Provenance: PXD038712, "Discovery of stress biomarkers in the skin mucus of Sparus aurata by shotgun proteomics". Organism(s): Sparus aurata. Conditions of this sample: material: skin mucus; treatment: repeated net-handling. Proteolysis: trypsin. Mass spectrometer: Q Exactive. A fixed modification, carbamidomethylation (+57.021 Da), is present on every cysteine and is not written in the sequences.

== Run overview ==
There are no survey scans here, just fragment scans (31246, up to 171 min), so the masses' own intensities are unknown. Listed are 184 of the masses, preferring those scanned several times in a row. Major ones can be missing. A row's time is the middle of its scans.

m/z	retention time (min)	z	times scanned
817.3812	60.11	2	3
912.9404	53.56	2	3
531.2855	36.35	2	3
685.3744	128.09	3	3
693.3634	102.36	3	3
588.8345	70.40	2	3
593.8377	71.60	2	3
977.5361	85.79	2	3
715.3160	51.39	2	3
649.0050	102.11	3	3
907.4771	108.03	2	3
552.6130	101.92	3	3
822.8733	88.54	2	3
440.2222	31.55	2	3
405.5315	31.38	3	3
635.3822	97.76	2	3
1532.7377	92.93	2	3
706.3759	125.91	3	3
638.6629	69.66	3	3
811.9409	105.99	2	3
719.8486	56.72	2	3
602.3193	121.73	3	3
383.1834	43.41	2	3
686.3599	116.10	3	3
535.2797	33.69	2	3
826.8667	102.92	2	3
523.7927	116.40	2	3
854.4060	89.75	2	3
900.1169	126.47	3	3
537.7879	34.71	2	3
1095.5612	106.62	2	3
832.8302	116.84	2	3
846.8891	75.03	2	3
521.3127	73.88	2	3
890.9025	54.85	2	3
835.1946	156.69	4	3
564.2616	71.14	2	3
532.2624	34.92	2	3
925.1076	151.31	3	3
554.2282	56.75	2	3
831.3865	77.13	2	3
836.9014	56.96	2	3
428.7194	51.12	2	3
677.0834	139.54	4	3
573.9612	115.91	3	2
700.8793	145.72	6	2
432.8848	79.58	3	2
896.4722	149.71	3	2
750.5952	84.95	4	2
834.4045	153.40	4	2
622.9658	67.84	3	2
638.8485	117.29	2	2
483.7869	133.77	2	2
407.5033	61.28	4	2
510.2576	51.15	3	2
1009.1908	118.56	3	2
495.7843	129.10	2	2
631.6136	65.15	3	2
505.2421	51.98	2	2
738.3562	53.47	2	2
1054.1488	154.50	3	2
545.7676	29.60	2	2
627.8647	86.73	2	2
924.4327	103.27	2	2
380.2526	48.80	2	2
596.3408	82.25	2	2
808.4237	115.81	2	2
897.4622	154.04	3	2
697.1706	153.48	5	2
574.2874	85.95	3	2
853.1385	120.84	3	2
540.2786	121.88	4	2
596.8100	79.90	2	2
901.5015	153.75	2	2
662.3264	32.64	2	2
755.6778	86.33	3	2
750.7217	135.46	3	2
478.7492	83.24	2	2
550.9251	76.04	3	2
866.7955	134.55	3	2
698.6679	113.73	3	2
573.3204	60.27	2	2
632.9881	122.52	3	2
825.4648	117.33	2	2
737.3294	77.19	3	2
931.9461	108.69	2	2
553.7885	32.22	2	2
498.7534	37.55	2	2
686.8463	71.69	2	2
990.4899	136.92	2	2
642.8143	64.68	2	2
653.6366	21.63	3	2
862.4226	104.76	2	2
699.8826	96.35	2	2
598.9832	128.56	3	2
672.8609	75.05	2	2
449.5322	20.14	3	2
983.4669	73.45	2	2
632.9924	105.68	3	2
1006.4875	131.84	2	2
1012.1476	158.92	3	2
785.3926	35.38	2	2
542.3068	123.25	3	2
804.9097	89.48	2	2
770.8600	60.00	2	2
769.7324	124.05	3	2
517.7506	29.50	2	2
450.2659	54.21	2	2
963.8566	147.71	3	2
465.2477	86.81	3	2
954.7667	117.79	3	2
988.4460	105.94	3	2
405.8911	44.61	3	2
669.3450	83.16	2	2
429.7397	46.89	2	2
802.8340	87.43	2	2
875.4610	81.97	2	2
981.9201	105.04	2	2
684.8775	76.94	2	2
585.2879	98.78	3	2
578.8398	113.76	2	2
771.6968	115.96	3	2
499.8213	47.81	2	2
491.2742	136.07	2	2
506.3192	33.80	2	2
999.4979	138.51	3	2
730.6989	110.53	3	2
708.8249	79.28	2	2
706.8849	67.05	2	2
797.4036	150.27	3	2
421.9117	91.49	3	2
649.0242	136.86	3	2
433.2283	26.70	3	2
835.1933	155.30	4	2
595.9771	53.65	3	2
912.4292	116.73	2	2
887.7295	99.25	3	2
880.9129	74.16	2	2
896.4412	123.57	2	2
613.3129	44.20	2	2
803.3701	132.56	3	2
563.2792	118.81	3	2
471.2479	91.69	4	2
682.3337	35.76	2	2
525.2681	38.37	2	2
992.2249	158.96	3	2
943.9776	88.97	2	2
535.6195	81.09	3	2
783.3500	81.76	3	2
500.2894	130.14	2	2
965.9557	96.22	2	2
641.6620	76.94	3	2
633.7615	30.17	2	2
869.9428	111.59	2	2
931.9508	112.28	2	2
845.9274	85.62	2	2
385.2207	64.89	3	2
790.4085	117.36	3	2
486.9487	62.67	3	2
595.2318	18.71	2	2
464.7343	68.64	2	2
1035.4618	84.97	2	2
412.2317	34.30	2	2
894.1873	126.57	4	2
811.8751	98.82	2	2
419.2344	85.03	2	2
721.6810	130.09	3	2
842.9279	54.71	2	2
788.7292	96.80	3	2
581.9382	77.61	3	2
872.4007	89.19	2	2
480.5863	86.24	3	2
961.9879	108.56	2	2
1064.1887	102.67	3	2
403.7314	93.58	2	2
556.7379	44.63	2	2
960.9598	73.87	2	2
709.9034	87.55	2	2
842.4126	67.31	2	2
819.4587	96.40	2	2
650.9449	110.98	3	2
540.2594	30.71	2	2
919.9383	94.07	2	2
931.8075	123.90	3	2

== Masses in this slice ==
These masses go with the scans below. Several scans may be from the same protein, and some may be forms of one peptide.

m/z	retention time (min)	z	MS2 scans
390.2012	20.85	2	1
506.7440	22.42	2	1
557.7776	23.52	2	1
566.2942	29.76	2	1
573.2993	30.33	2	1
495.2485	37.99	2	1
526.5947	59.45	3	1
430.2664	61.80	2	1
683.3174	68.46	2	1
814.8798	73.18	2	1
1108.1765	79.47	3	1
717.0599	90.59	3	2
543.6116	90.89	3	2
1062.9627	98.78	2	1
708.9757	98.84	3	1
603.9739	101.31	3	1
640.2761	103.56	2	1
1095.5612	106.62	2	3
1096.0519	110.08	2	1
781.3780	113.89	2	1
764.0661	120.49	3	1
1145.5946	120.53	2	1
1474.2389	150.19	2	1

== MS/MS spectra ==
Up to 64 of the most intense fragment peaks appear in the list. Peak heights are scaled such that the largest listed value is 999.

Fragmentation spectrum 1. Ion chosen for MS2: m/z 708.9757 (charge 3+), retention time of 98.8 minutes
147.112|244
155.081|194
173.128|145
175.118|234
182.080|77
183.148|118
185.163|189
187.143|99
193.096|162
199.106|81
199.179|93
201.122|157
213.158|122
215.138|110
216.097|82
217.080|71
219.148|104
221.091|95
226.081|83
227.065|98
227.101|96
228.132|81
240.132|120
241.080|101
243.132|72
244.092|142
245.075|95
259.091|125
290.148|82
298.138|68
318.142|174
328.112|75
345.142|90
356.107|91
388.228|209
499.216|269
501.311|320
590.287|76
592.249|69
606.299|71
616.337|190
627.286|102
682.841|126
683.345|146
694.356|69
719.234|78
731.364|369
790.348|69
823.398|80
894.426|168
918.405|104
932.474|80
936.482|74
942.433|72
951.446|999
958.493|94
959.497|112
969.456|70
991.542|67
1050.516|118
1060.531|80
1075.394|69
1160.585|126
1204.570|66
Explained peaks: 175.118 -> y1 +R, 388.228 -> y4 +GGV, 501.311 -> y5 +I, 616.337 -> y6 +D, 731.364 -> y7 +D, 894.426 -> y8 +Y, 951.446 -> y9 +G, 1050.516 -> y10 +V, 590.287 -> y11^2+ +E, 245.075 -> b2 +ED, 719.234 -> b6, 1075.394 -> b9 +LNE, 227.065 -> b2-H2O, 356.107 -> b3-H2O, 217.080 -> a2, 228.132 -> internal-IGG
Peptide call: EDEEESLNEVGYDDIGGVR
Confidence in the match: very strong, 99%

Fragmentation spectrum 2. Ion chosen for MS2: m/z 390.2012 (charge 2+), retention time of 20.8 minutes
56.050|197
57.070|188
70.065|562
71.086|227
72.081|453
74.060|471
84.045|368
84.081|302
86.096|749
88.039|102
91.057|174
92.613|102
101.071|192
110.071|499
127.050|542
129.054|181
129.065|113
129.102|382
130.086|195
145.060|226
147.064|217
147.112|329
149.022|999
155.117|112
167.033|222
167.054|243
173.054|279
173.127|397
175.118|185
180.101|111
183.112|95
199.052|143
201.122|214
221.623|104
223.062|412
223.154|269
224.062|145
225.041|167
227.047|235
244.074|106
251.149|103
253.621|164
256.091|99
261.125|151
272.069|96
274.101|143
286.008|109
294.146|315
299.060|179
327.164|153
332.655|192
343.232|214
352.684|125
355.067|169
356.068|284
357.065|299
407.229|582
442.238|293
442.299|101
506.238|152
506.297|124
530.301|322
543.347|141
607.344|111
Explained peaks: 147.112 -> y1 +K, 294.146 -> y2 +M[+15.9949], 407.229 -> y3 +L, 506.297 -> y4 +V, 607.344 -> y5 +T, 173.054 -> b2 +GD, 274.101 -> b3 +T, 129.102 -> y1-H2O, 130.086 -> y1-NH3, 343.232 -> y3-CH4SO, 442.299 -> y4-CH4SO, 543.347 -> y5-CH4SO, 352.684 -> y6-H2O^2+, 256.091 -> b3-H2O, 145.060 -> a2, 72.081 -> Imm-V, 74.060 -> Imm-T, 84.081 -> Imm-K-NH3, 86.096 -> Imm-L/I, 88.039 -> Imm-D
Peptide call: GDTVLM[+15.9949]K
Confidence in the match: very strong, 99%

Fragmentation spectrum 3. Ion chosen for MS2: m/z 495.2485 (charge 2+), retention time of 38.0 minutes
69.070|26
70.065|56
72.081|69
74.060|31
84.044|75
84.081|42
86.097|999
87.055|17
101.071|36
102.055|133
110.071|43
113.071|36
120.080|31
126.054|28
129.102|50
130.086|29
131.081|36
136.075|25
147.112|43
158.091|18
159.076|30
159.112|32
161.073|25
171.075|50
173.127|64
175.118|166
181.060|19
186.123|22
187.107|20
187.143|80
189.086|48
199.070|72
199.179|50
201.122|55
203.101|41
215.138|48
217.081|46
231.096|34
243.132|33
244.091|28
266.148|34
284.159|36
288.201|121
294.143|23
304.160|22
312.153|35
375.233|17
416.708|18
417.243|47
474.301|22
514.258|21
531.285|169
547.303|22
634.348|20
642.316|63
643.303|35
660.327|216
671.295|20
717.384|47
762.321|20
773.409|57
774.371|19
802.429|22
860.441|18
Explained peaks: 175.118 -> y1 +R, 288.201 -> y2 +I, 417.243 -> y3 +E, 531.285 -> y4 +N, 266.148 -> y4^2+, 660.327 -> y5 +E, 773.409 -> y6 +I, 860.441 -> y7 +S, 217.081 -> b2 +ES, 158.091 -> y1-NH3, 514.258 -> y4-NH3, 642.316 -> y5-H2O, 643.303 -> y5-NH3, 199.070 -> b2-H2O, 312.153 -> b3-H2O, 102.055 -> a1, 189.086 -> a2, 173.127 -> internal-SI-CO, 201.122 -> internal-SI, 215.138 -> internal-IE-CO, 243.132 -> internal-IE, 244.091 -> internal-EN, 84.044 -> Imm-E-H2O, 86.097 -> Imm-L/I, 87.055 -> Imm-N
Peptide call: ESIENEIR
Confidence in the match: very strong, 99%

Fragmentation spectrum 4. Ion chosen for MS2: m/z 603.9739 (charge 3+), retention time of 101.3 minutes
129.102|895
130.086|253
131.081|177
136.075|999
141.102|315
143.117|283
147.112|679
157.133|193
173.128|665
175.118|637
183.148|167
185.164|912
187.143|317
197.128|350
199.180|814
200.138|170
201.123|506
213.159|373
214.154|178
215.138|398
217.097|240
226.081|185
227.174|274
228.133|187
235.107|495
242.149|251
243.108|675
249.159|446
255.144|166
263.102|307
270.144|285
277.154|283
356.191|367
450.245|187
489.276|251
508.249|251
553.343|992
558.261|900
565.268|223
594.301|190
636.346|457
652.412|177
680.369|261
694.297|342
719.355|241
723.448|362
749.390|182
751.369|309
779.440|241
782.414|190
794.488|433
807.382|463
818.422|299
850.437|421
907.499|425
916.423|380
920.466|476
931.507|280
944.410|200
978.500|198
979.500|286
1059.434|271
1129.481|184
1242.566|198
Explained peaks: 147.112 -> y1 +K, 1129.481 -> y10, 1242.566 -> y11 +L, 213.159 -> b2 +VI, 129.102 -> y1-H2O, 130.086 -> y1-NH3, 185.164 -> a2
Peptide call: VINQILTEM[+15.9949]DGMSSKK
Confidence in the match: weak, 60%
Could also be: VINQILTEMDGM[+15.9949]SSKK (very weak, 30%)
The site of the modification is ambiguous.

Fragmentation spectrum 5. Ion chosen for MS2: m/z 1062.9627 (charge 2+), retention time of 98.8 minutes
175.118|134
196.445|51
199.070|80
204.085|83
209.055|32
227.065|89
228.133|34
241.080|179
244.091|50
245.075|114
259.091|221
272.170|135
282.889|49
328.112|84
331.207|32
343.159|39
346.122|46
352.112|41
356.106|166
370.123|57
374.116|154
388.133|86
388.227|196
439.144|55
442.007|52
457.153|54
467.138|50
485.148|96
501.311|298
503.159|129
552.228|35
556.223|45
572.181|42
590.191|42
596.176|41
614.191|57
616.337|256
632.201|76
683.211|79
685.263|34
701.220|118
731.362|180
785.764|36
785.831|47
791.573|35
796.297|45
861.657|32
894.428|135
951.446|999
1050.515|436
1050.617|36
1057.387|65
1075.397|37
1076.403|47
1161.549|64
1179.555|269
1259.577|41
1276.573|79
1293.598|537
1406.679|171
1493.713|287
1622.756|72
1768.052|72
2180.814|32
The same neutral mass as scan 1, at another charge and at about the same time. The peaks in common include scan 1's y1, y4, y5, y6, y7, y8, y9 and y10.
Explained peaks: 175.118 -> y1 +R, 331.207 -> y3 +GV, 388.227 -> y4 +G, 501.311 -> y5 +I, 616.337 -> y6 +D, 731.362 -> y7 +D, 894.428 -> y8 +Y, 951.446 -> y9 +G, 1050.515 -> y10 +V, 1179.555 -> y11 +E, 1293.598 -> y12 +N, 1406.679 -> y13 +L, 1493.713 -> y14 +S, 1622.756 -> y15 +E, 245.075 -> b2 +ED, 374.116 -> b3 +E, 503.159 -> b4 +E, 632.201 -> b5 +E, 1075.397 -> b9, 1161.549 -> y11-H2O, 1276.573 -> y12-NH3, 227.065 -> b2-H2O, 356.106 -> b3-H2O, 485.148 -> b4-H2O, 614.191 -> b5-H2O, 701.220 -> b6-H2O, 1057.387 -> b9-H2O, 346.122 -> a3, 228.133 -> internal-LN, 241.080 -> internal-EE-H2O, 244.091 -> internal-NE, 259.091 -> internal-EE, 343.159 -> internal-NEV, 370.123 -> internal-EEE-H2O, 388.133 -> internal-EEE, 1076.403 -> b9 isotope
Peptide call: EDEEESLNEVGYDDIGGVR
Confidence in the match: very strong, 99%

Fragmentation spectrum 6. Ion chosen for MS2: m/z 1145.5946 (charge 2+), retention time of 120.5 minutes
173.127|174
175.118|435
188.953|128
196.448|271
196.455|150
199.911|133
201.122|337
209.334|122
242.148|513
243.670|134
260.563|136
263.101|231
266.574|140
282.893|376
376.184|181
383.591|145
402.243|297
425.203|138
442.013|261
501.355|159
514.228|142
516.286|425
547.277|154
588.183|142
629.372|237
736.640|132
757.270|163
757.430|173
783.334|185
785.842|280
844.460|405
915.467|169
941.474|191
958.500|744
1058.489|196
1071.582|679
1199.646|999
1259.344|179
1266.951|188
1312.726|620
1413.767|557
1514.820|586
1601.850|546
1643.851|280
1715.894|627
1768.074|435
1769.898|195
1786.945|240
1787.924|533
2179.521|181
Explained peaks: 175.118 -> y1 +R, 402.243 -> y3 +NI, 516.286 -> y4 +N, 629.372 -> y5 +L, 757.430 -> y6 +Q, 844.460 -> y7 +S, 958.500 -> y8 +N, 1071.582 -> y9 +L, 1199.646 -> y10 +Q, 1312.726 -> y11 +L, 1413.767 -> y12 +T, 1514.820 -> y13 +T, 1601.850 -> y14 +S, 1715.894 -> y15 +N, 1786.945 -> y16 +A, 263.101 -> b2 +FD, 376.184 -> b3 +I, 941.474 -> y8-NH3, 1769.898 -> y16-NH3, 242.148 -> internal-IQ
Peptide call: FDIQANSTTLQLNSQLNNIR
Confidence in the match: very strong, 99%

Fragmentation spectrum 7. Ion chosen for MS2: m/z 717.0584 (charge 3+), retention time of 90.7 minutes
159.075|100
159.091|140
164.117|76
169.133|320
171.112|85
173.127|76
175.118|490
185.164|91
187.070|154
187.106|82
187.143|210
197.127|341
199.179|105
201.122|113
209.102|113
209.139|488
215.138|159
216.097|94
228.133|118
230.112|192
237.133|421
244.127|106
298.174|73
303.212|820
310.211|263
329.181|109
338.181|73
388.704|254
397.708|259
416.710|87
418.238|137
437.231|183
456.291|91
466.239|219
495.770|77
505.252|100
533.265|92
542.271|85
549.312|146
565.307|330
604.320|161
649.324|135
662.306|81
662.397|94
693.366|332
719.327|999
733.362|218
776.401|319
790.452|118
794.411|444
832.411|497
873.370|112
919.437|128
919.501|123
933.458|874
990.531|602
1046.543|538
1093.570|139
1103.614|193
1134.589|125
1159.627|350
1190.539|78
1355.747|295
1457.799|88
Explained peaks: 175.118 -> y1 +R, 303.212 -> y2 +K, 418.238 -> y3 +D, 533.265 -> y4 +D, 662.306 -> y5 +E, 719.327 -> y6 +G, 832.411 -> y7 +L, 416.710 -> y7^2+, 933.458 -> y8 +T, 1046.543 -> y9 +L, 1159.627 -> y10 +L, 1355.747 -> y12 +PV, 237.133 -> b2 +HV, 338.181 -> b3 +T, 466.239 -> b4 +Q, 565.307 -> b5 +V, 693.366 -> b6 +Q, 794.411 -> b7 +T, 397.708 -> b7^2+, 990.531 -> b9 +PV, 495.770 -> b9^2+, 1103.614 -> b10 +L, 776.401 -> b7-H2O, 388.704 -> b7-H2O^2+, 437.231 -> b8-H2O^2+, 209.139 -> a2, 159.075 -> internal-GE-CO, 169.133 -> internal-PV-CO, 171.112 -> internal-LG, 173.127 -> internal-VT-CO, 187.070 -> internal-GE, 187.143 -> internal-LT-CO, 197.127 -> internal-PV, 201.122 -> internal-VT, 215.138 -> internal-LT, 228.133 -> internal-QV, 230.112 -> internal-TQ, 244.127 -> internal-DK, 298.174 -> internal-TPV, 310.211 -> internal-PVL, 329.181 -> internal-VTQ
Peptide call: HVTQVQTPVLLTLGEDDKR
Confidence in the match: very strong, 99%

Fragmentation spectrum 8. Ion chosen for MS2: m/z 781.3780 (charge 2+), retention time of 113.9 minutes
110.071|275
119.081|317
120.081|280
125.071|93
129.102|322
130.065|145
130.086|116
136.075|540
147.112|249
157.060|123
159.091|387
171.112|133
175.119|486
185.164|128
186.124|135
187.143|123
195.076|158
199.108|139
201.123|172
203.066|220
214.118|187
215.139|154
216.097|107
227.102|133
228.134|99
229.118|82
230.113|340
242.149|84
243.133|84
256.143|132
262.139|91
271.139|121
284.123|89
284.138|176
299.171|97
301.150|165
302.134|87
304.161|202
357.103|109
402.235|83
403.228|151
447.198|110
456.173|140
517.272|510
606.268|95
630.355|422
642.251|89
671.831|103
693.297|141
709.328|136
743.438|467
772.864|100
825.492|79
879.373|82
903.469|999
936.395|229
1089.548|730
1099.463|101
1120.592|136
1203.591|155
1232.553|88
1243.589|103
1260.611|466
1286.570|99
Explained peaks: 175.119 -> y1 +R, 304.161 -> y2 +E, 403.228 -> y3 +V, 517.272 -> y4 +N, 630.355 -> y5 +L, 743.438 -> y6 +L, 903.469 -> y7 +C, 1089.548 -> y8 +W, 1203.591 -> y9 +N, 1260.611 -> y10 +G, 203.066 -> b2 +SD, 302.134 -> b3 +V, 1243.589 -> y10-NH3, 671.831 -> y11-NH3^2+, 284.123 -> b3-H2O, 456.173 -> b5-NH3, 642.251 -> b6-NH3, 772.864 -> prec-NH3^2+, 186.124 -> internal-NV-CO, 201.123 -> internal-VE-CO, 214.118 -> internal-NV, 228.134 -> internal-LN, 229.118 -> internal-VE, 271.139 -> internal-VGN, 159.091 -> Imm-W
Peptide call: SDVGNWCLLNVER
Confidence in the match: very strong, 99%

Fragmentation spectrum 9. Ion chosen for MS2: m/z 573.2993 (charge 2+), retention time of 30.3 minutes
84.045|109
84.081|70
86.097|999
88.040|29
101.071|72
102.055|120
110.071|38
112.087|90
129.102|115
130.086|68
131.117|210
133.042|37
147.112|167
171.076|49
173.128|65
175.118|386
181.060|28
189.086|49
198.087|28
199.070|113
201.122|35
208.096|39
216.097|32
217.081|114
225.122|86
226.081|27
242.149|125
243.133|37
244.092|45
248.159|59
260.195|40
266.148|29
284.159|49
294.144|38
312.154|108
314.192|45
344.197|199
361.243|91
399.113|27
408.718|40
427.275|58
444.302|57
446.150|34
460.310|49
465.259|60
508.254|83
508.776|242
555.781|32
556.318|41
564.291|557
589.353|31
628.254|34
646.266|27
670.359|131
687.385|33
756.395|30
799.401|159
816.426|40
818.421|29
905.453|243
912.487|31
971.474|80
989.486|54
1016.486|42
Compared with scan 3, the neutral mass is about 156.10 Da heavier. Recurring here: scan 3's b2 and y1. Moved by the same mass, divided by the ion's charge: scan 3's y2 to 444.302 (y3 here), y4 to 687.385 (y5 here), y4^2+ to 344.197 (y5^2+ here), y5 to 816.426 (y6 here).
Explained peaks: 175.118 -> y1 +R, 444.302 -> y3 +IR, 687.385 -> y5 +NE, 344.197 -> y5^2+, 816.426 -> y6 +E, 408.718 -> y6^2+, 465.259 -> y7^2+ +I, 508.776 -> y8^2+ +S, 217.081 -> b2 +ES, 971.474 -> b8, 314.192 -> y2-NH3, 427.275 -> y3-NH3, 556.318 -> y4-NH3, 670.359 -> y5-NH3, 799.401 -> y6-NH3, 912.487 -> y7-NH3, 199.070 -> b2-H2O, 312.154 -> b3-H2O, 102.055 -> a1, 189.086 -> a2, 564.291 -> prec-H2O^2+, 173.128 -> internal-SI-CO, 201.122 -> internal-SI, 216.097 -> internal-EN-CO, 225.122 -> internal-IE-H2O, 226.081 -> internal-EN-H2O, 243.133 -> internal-IE, 244.092 -> internal-EN, 84.045 -> Imm-E-H2O, 86.097 -> Imm-L/I, 112.087 -> Imm-R-NH3
Peptide call: ESIENEIRR
Confidence in the match: very strong, 99%
Probably co-isolated: LQSNDEVTIK [z=2] - 147.112 -> y1, 242.149 -> b2, 260.195 -> y2, 361.243 -> y3, 460.310 -> y4, 589.353 -> y5, 818.421 -> y7, 905.453 -> y8

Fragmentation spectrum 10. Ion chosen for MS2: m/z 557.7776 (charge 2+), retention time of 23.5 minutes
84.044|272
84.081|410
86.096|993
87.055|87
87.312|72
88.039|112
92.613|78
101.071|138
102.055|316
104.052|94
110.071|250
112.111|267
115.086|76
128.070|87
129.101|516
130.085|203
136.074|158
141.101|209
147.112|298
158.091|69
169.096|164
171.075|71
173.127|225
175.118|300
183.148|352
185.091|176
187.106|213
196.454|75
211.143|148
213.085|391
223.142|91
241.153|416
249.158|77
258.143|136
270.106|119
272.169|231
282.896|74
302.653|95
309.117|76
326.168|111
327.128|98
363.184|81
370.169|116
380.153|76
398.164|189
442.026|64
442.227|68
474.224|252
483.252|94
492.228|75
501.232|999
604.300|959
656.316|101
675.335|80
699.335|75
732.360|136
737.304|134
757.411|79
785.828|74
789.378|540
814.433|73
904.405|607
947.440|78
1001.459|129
Explained peaks: 175.118 -> y1 +R, 604.300 -> y6, 302.653 -> y6^2+, 675.335 -> y7 +A, 732.360 -> y8 +G, 789.378 -> y9 +G, 904.405 -> y10 +D, 1001.459 -> y11 +P, 501.232 -> y11^2+, 211.143 -> b2 +LP, 326.168 -> b3 +D, 158.091 -> y1-NH3, 492.228 -> y11-H2O^2+, 183.148 -> a2, 141.101 -> internal-AP-CO, 169.096 -> internal-AP, 185.091 -> internal-PS, 213.085 -> internal-PD, 270.106 -> internal-PDG, 327.128 -> internal-PDGG, 398.164 -> internal-PDGGA, 86.096 -> Imm-L/I, 88.039 -> Imm-D
Peptide call: LPDGGAPSASSR
Confidence in the match: very strong, 99%

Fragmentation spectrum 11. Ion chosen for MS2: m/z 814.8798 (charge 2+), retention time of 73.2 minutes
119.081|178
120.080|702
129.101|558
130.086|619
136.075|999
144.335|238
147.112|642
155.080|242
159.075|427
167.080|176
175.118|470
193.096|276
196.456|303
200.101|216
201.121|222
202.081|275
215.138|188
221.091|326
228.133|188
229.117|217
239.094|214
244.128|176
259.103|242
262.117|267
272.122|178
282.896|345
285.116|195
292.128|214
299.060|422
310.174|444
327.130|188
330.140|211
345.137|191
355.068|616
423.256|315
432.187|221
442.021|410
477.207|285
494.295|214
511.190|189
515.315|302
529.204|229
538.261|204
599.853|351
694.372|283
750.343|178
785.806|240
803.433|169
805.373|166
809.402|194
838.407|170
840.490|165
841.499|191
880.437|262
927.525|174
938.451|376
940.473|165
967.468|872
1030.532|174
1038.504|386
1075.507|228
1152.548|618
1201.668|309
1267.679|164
Explained peaks: 147.112 -> y1 +K, 310.174 -> y2 +Y, 423.256 -> y3 +L, 494.295 -> y4 +A, 694.372 -> y6 +AE, 809.402 -> y7 +D, 880.437 -> y8 +A, 967.468 -> y9 +S, 1038.504 -> y10 +A, 1152.548 -> y11 +N, 159.075 -> b2 +AS, 330.140 -> b4 +GN, 477.207 -> b5 +F, 129.101 -> y1-H2O, 130.086 -> y1-NH3, 259.103 -> internal-SGN, 272.122 -> internal-AEA, 345.137 -> internal-ASAD, 120.080 -> Imm-F, 136.075 -> Imm-Y
Peptide call: ASGNFNASADAEALYK
Confidence in the match: very strong, 99%

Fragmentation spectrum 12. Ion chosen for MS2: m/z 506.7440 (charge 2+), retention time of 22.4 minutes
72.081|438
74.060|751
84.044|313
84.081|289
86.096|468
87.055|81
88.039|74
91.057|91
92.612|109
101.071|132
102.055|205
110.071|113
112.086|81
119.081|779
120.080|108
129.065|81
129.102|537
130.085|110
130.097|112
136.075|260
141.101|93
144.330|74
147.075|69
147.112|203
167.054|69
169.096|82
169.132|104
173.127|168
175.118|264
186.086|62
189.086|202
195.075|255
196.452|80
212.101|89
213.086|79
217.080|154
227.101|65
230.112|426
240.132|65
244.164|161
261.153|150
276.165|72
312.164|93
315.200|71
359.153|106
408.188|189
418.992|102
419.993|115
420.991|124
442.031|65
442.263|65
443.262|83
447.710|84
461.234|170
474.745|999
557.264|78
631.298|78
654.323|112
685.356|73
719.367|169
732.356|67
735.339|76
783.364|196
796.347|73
Explained peaks: 147.112 -> y1 +K, 261.153 -> y2 +N, 408.188 -> y3 +M[+15.9949], 654.323 -> y5 +FV, 783.364 -> y6 +E, 230.112 -> b2 +TQ, 359.153 -> b3 +E, 129.102 -> y1-H2O, 130.085 -> y1-NH3, 719.367 -> y6-CH4SO, 212.101 -> b2-H2O, 213.086 -> b2-NH3, 74.060 -> a1, 72.081 -> Imm-V, 84.044 -> Imm-E-H2O, 84.081 -> Imm-K-NH3, 87.055 -> Imm-N, 101.071 -> Imm-Q, 102.055 -> Imm-E, 120.080 -> Imm-F
Peptide call: TQEFVM[+15.9949]NK
Confidence in the match: very strong, 99%

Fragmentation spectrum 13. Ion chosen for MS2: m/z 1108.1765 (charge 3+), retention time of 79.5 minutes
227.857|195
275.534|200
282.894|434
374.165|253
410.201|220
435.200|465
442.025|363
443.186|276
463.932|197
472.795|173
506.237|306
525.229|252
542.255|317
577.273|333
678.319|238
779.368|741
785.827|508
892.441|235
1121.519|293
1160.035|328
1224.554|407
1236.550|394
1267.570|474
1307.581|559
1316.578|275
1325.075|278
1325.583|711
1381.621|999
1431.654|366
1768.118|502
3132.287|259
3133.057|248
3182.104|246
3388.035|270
Explained peaks: 435.200 -> y3 +CQK, 506.237 -> y4 +A, 577.273 -> y5 +A, 678.319 -> y6 +T, 779.368 -> y7 +T, 1121.519 -> y10 +DNI, 1236.550 -> y11 +D, 1307.581 -> y12 +A, 1160.035 -> y23^2+, 1267.570 -> y26^2+ +SGA, 1325.075 -> y27^2+ +D, 1381.621 -> y28^2+ +L, 374.165 -> b4, 1316.578 -> y27-NH3^2+, 443.186 -> b5-H2O, 542.255 -> b6-H2O, 1325.583 -> y27^2+ isotope
Peptide call: TSANSVLDSGATSAHSGAVDSVADDNITTAACQK at M+1
Confidence in the match: strong, 90%

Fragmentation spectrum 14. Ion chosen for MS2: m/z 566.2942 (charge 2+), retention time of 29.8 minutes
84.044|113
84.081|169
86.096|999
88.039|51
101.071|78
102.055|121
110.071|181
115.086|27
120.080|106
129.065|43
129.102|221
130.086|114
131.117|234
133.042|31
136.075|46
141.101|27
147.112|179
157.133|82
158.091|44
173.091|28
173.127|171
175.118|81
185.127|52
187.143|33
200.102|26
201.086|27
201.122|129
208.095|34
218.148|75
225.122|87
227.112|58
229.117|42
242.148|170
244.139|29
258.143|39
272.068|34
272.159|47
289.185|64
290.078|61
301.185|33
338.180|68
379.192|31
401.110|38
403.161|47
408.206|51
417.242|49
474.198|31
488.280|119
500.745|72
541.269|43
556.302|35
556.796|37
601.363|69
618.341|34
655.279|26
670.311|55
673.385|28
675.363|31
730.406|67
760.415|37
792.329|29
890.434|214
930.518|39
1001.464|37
Explained peaks: 147.112 -> y1 +K, 218.148 -> y2 +A, 289.185 -> y3 +A, 417.242 -> y4 +Q, 488.280 -> y5 +A, 601.363 -> y6 +I, 301.185 -> y6^2+, 730.406 -> y7 +E, 890.434 -> y8 +C, 242.148 -> b2 +LQ, 129.102 -> y1-H2O, 130.086 -> y1-NH3, 201.122 -> y2-NH3, 272.159 -> y3-NH3, 1001.464 -> y9-NH3, 500.745 -> y9-H2O^2+, 225.122 -> b2-NH3, 157.133 -> internal-IA-CO, 185.127 -> internal-IA, 200.102 -> internal-AQ, 272.068 -> internal-CE-H2O, 290.078 -> internal-CE, 403.161 -> internal-CEI, 474.198 -> internal-CEIA, 84.044 -> Imm-E-H2O, 84.081 -> Imm-K-NH3, 86.096 -> Imm-L/I, 101.071 -> Imm-Q, 102.055 -> Imm-E, 133.042 -> Imm-C(cam)
Peptide call: LQCEIAQAAK
Confidence in the match: very strong, 99%

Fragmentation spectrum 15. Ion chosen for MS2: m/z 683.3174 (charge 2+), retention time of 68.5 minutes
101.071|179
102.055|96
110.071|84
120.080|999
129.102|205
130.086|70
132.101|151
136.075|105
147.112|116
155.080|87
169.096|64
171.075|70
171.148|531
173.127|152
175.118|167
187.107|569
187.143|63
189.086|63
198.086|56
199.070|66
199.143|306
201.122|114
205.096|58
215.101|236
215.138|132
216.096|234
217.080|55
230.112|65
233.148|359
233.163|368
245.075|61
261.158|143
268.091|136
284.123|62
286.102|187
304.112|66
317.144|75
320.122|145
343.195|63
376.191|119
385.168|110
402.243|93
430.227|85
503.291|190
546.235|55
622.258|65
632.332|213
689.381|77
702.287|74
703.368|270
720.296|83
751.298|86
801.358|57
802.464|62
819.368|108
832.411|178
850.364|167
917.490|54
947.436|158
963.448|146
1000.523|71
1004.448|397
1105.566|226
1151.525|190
Explained peaks: 175.118 -> y1 +R, 402.243 -> y4 +GAV, 503.291 -> y5 +T, 632.332 -> y6 +E, 703.368 -> y7 +A, 832.411 -> y8 +E, 947.436 -> y9 +D, 1004.448 -> y10 +G, 1151.525 -> y11 +F, 215.101 -> b2 +DV, 187.107 -> a2, 230.112 -> internal-TGA, 320.122 -> internal-FGD, 102.055 -> Imm-E, 120.080 -> Imm-F
Peptide call: DVFGDEAETGAVR
Confidence in the match: very strong, 99%

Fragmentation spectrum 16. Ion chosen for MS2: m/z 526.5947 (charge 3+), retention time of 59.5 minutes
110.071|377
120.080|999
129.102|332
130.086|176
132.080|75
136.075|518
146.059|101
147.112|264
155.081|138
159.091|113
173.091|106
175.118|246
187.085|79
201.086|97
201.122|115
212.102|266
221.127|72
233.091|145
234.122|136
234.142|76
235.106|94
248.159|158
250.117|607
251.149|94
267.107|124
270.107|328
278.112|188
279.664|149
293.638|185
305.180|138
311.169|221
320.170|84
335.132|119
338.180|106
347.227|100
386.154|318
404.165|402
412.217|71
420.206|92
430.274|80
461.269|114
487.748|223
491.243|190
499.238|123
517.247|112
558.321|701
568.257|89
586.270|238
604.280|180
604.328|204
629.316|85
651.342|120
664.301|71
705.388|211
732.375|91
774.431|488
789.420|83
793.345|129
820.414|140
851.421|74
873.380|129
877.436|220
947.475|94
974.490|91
Explained peaks: 147.112 -> y1 +K, 248.159 -> y2 +T, 347.227 -> y3 +V, 461.269 -> y4 +N, 558.321 -> y5 +P, 279.664 -> y5^2+, 705.388 -> y6 +F, 820.414 -> y7 +D, 877.436 -> y8 +G, 974.490 -> y9 +P, 487.748 -> y9^2+, 267.107 -> b2 +EH, 404.165 -> b3 +H, 517.247 -> b4 +I, 604.280 -> b5 +S, 873.380 -> b8 +PGD, 129.102 -> y1-H2O, 130.086 -> y1-NH3, 386.154 -> b3-H2O, 499.238 -> b4-H2O, 586.270 -> b5-H2O, 293.638 -> b5-H2O^2+, 155.081 -> internal-PG, 201.122 -> internal-IS, 212.102 -> internal-PN, 251.149 -> internal-HI, 270.107 -> internal-PGD, 311.169 -> internal-PNV, 320.170 -> internal-HIS-H2O, 338.180 -> internal-HIS, 412.217 -> internal-PNVT, 110.071 -> Imm-H, 120.080 -> Imm-F
Peptide call: EHHISPGDFPNVTK
Confidence in the match: very strong, 99%
Probably co-isolated: NYGLLADASK [z=2] - 234.142 -> y2, 278.112 -> b2, 305.180 -> y3, 335.132 -> b3, 420.206 -> y4, 491.243 -> y5, 604.328 -> y6, 774.431 -> y8

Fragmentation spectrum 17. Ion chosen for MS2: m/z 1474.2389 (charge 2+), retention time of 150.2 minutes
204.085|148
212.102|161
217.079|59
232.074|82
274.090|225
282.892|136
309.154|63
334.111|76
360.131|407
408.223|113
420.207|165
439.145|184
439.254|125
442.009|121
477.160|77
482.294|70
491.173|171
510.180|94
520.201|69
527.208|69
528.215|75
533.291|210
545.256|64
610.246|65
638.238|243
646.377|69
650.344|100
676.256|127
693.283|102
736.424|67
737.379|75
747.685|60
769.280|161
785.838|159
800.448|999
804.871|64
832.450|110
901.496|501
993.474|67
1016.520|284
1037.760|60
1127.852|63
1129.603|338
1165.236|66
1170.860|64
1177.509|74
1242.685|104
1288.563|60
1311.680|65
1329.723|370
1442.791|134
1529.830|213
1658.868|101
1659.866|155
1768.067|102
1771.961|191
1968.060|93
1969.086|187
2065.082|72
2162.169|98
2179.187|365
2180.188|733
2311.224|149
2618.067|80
Explained peaks: 420.207 -> y4, 533.291 -> y5 +L, 646.377 -> y6 +I, 800.448 -> y8 +PG, 901.496 -> y9 +T, 1016.520 -> y10 +D, 1129.603 -> y11 +I, 1242.685 -> y12 +I, 1329.723 -> y13 +S, 1442.791 -> y14 +I, 1529.830 -> y15 +S, 1658.868 -> y16 +E, 1771.961 -> y17 +L, 1968.060 -> y19 +PV, 2179.187 -> y21 +PN, 439.145 -> b3 +FMC, 510.180 -> b4 +A, 638.238 -> b5 +Q, 769.280 -> b6 +M, 2065.082 -> y20-NH3, 2162.169 -> y21-NH3, 610.246 -> a5, 212.102 -> internal-PN, 217.079 -> internal-ES, 232.074 -> internal-CA, 309.154 -> internal-PNP, 360.131 -> internal-CAQ, 408.223 -> internal-PNPV, 439.254 -> internal-PVLE, 491.173 -> internal-MCAQ, 650.344 -> internal-PNPVLE, 1659.866 -> y16 isotope, 2180.188 -> y21 isotope
Peptide call: FMCAQMPNPVLESISIIDTPGILSGEK
Confidence in the match: very strong, 99%

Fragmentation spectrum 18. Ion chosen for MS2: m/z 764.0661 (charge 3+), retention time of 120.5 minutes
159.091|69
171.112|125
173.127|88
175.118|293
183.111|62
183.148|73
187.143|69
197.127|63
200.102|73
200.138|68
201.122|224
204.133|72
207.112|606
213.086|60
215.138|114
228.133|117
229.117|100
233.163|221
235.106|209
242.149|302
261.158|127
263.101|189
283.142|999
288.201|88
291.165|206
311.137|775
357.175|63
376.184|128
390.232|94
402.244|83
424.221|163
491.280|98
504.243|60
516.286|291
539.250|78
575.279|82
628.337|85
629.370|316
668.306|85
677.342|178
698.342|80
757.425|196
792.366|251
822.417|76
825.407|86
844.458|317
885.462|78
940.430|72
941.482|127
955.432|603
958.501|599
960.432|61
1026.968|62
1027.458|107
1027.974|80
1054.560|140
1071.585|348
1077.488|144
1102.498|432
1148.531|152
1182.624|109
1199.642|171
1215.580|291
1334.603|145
The same neutral mass as scan 6, at another charge and at about the same time. The peaks in common include scan 6's y3, y4, y5, y6, y7, y8, y9 and y10.
Explained peaks: 175.118 -> y1 +R, 288.201 -> y2 +I, 402.244 -> y3 +N, 516.286 -> y4 +N, 629.370 -> y5 +L, 757.425 -> y6 +Q, 844.458 -> y7 +S, 958.501 -> y8 +N, 1071.585 -> y9 +L, 1199.642 -> y10 +Q, 263.101 -> b2 +FD, 376.184 -> b3 +I, 504.243 -> b4 +Q, 575.279 -> b5 +A, 941.482 -> y8-NH3, 1054.560 -> y9-NH3, 1182.624 -> y10-NH3, 885.462 -> y16-NH3^2+, 960.432 -> b9-H2O, 235.106 -> a2, 357.175 -> internal-DIQ
Peptide call: FDIQANSTTLQLNSQLNNIR
Confidence in the match: very strong, 99%

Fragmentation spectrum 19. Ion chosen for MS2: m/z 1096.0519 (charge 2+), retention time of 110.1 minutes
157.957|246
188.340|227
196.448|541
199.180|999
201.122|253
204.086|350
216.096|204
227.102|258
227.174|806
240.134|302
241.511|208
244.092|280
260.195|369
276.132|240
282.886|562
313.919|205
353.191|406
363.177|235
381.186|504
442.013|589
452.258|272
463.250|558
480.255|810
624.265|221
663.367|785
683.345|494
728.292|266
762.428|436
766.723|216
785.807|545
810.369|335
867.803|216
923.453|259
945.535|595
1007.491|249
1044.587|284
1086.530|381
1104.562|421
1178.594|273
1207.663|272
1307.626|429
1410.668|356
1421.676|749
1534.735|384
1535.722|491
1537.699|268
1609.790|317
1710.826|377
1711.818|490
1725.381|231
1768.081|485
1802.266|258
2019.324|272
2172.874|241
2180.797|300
Explained peaks: 463.250 -> y4, 663.367 -> y6 +SL, 762.428 -> y7 +V, 1178.594 -> y11, 1307.626 -> y12 +E, 1421.676 -> y13 +N, 1534.735 -> y14 +I, 227.174 -> b2 +LI, 1710.826 -> b16-H2O, 1711.818 -> b16-NH3, 199.180 -> a2
Peptide call: LIVDESINEDN[+0.9840]SVVSLSQTK
Confidence in the match: moderate, 80%
Could also be: anything else (very weak, 20%)
Probably co-isolated: VGSHVTGGDIYGMVNENSLIK [z=2] - 260.195 -> y2, 381.186 -> b4, 480.255 -> b5, 810.369 -> b9, 923.453 -> b10, 1104.562 -> y10, 1609.790 -> y15

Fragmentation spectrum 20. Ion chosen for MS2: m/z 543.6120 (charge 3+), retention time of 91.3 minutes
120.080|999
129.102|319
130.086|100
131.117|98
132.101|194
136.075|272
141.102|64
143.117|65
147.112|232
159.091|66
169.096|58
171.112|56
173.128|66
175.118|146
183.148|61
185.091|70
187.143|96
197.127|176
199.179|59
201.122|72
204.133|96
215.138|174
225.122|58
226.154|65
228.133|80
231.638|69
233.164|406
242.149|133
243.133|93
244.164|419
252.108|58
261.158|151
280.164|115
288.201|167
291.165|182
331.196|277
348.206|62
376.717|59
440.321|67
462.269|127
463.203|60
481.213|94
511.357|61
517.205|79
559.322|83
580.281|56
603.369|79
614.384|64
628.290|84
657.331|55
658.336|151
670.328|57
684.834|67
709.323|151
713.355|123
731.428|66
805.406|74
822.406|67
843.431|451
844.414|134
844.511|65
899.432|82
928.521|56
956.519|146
Explained peaks: 147.112 -> y1 +K, 204.133 -> y2 +G, 291.165 -> y3 +S, 713.355 -> y7, 899.432 -> y8 +W, 628.290 -> y11^2+ +NNQ, 684.834 -> y12^2+ +I, 261.158 -> b2 +LF, 129.102 -> y1-H2O, 130.086 -> y1-NH3, 233.164 -> a2, 120.080 -> Imm-F, 159.091 -> Imm-W
Peptide call: LFINNQWHDAVSGK
Confidence in the match: very strong, 99%

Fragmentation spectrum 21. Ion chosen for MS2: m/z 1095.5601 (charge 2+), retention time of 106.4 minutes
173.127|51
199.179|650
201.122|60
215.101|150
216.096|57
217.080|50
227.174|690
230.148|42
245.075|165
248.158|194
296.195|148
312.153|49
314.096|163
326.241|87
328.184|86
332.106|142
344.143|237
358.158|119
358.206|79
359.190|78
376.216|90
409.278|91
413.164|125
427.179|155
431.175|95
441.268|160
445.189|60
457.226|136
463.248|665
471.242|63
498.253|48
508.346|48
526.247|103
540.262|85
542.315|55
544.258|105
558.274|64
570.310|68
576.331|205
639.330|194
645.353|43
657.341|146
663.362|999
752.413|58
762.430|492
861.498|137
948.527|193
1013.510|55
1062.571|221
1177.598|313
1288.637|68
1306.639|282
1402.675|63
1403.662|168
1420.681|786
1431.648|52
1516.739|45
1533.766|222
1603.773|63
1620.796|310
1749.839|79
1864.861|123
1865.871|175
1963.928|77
Explained peaks: 248.158 -> y2 +TK, 376.216 -> y3 +Q, 463.248 -> y4 +S, 576.331 -> y5 +L, 663.362 -> y6 +S, 762.430 -> y7 +V, 861.498 -> y8 +V, 948.527 -> y9 +S, 1062.571 -> y10 +N, 1177.598 -> y11 +D, 1306.639 -> y12 +E, 1420.681 -> y13 +N, 1533.766 -> y14 +I, 1620.796 -> y15 +S, 1749.839 -> y16 +E, 1864.861 -> y17 +D, 1963.928 -> y18 +V, 227.174 -> b2 +LI, 326.241 -> b3 +V, 441.268 -> b4 +D, 570.310 -> b5 +E, 657.341 -> b6 +S, 1013.510 -> b9 +INE, 230.148 -> y2-H2O, 358.206 -> y3-H2O, 359.190 -> y3-NH3, 645.353 -> y6-H2O, 1288.637 -> y12-H2O, 1402.675 -> y13-H2O, 1403.662 -> y13-NH3, 1516.739 -> y14-NH3, 1603.773 -> y15-NH3, 639.330 -> b6-H2O, 752.413 -> b7-H2O, 199.179 -> a2, 542.315 -> a5, 173.127 -> internal-SI-CO, 201.122 -> internal-SI, 215.101 -> internal-VD, 216.096 -> internal-SQ, 217.080 -> internal-ES, 245.075 -> internal-DE, 314.096 -> internal-DES-H2O, 328.184 -> internal-IVD, 332.106 -> internal-DES, 344.143 -> internal-VDE, 431.175 -> internal-VDES, 445.189 -> internal-DESI, 457.226 -> internal-IVDE, 1865.871 -> y17 isotope
Peptide call: LIVDESINEDNSVVSLSQTK
Confidence in the match: very strong, 99%

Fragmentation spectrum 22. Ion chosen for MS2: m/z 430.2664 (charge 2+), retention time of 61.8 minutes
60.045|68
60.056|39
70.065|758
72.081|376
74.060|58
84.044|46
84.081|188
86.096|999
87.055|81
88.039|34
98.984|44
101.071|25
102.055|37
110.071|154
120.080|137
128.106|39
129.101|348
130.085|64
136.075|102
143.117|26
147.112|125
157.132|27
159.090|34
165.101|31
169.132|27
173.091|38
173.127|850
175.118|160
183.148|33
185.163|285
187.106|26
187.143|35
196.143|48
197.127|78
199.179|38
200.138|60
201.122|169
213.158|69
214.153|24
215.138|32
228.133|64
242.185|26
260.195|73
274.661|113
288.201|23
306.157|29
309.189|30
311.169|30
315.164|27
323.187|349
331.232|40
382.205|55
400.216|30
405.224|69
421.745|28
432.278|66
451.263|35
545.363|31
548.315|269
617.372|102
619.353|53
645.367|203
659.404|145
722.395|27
Explained peaks: 147.112 -> y1 +K, 260.195 -> y2 +L, 331.232 -> y3 +A, 432.278 -> y4 +T, 545.363 -> y5 +L, 659.404 -> y6 +N, 201.122 -> b2 +SI, 315.164 -> b3 +N, 129.101 -> y1-H2O, 130.085 -> y1-NH3, 242.185 -> y2-H2O, 60.045 -> a1, 173.127 -> a2, 421.745 -> prec-NH3^2+, 400.216 -> internal-NLTA, 74.060 -> Imm-T, 84.081 -> Imm-K-NH3, 86.096 -> Imm-L/I, 87.055 -> Imm-N
Peptide call: SINLTALK
Confidence in the match: very strong, 99%

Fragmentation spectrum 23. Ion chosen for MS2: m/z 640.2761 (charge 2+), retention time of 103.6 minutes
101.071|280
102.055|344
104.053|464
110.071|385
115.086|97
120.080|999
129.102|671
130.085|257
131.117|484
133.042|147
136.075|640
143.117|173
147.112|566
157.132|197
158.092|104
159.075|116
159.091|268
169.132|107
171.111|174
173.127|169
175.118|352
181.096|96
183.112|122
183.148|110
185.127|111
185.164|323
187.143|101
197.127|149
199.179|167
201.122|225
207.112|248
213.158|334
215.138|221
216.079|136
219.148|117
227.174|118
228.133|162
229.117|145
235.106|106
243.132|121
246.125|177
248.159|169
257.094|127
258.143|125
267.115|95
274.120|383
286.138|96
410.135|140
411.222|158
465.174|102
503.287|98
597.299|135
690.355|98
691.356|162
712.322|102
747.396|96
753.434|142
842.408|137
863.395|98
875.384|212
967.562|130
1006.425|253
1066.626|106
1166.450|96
Explained peaks: 147.112 -> y1 +K, 248.159 -> y2 +T, 411.222 -> y3 +Y, 597.299 -> y4 +W, 712.322 -> y5 +D, 875.384 -> y6 +Y, 1006.425 -> y7 +M, 1166.450 -> y8 +C, 274.120 -> b2 +LC, 129.102 -> y1-H2O, 130.085 -> y1-NH3, 246.125 -> a2, 410.135 -> internal-MYD, 465.174 -> internal-YDW, 104.053 -> Imm-M, 133.042 -> Imm-C(cam), 136.075 -> Imm-Y, 159.091 -> Imm-W
Peptide call: LCMYDWYTK
Confidence in the match: very strong, 99%

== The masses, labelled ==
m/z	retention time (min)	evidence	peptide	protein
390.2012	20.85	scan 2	GDTVLM[+15.9949]K	VCP
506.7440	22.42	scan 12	TQEFVM[+15.9949]NK	FUCA1
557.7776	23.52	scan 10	LPDGGAPSASSR	FAM135A
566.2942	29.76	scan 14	LQCEIAQAAK	PRPF3
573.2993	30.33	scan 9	ESIENEIRR	VCP
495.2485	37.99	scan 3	ESIENEIR	VCP
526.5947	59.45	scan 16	EHHISPGDFPNVTK	ehd4
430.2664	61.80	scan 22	SINLTALK	apeh
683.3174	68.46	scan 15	DVFGDEAETGAVR	PRPF3
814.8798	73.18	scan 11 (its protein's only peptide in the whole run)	ASGNFNASADAEALYK	ANXA5 (rests on one peptide)
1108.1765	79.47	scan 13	TSANSVLDSGATSAHSGAVDSVADDNITTAACQK at M+1	FAM135A
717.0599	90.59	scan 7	HVTQVQTPVLLTLGEDDKR	apeh
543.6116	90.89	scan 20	LFINNQWHDAVSGK	ALDH2
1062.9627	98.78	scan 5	EDEEESLNEVGYDDIGGVR	VCP
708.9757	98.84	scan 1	EDEEESLNEVGYDDIGGVR	VCP
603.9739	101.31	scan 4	VINQILTEM[+15.9949]DGMSSKK (site uncertain)	VCP
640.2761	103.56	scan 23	LCMYDWYTK	apeh
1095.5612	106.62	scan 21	LIVDESINEDNSVVSLSQTK	VCP
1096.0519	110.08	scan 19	LIVDESINEDN[+0.9840]SVVSLSQTK (uncertain)	VCP, if the peptide is right
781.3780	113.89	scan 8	SDVGNWCLLNVER	apeh
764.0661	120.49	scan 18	FDIQANSTTLQLNSQLNNIR	mvb12a
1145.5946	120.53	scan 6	FDIQANSTTLQLNSQLNNIR	mvb12a
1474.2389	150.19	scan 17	FMCAQMPNPVLESISIIDTPGILSGEK	EHD1

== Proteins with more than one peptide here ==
- Scans 1, 2, 3, 4, 5, 9 and 21: 6 peptides of Transitional endoplasmic reticulum ATPase (VCP, A0A671VWG5). These scans cover residues 26-45, 54-60, 192-210, 600-615 and 701-709 of its 806 residues. Scan 19 may belong here too.
- Scans 7, 8, 22 and 23: 4 peptides of Acylamino-acid-releasing enzyme (apeh, A0A671UZN5). These scans cover residues 151-158, 351-359, 425-437 and 679-697 of its 752 residues.
- Scans 10 and 13: 2 peptides of Family with sequence similarity 135 member A (FAM135A, A0A671WZA4). These scans cover residues 577-610 and 740-751 of its 1407 residues.
- Scans 14 and 15: 2 peptides of U4/U6 small nuclear ribonucleoprotein Prp3 (PRPF3, A0A671WNI9). These scans cover residues 93-105 and 372-381 of its 702 residues.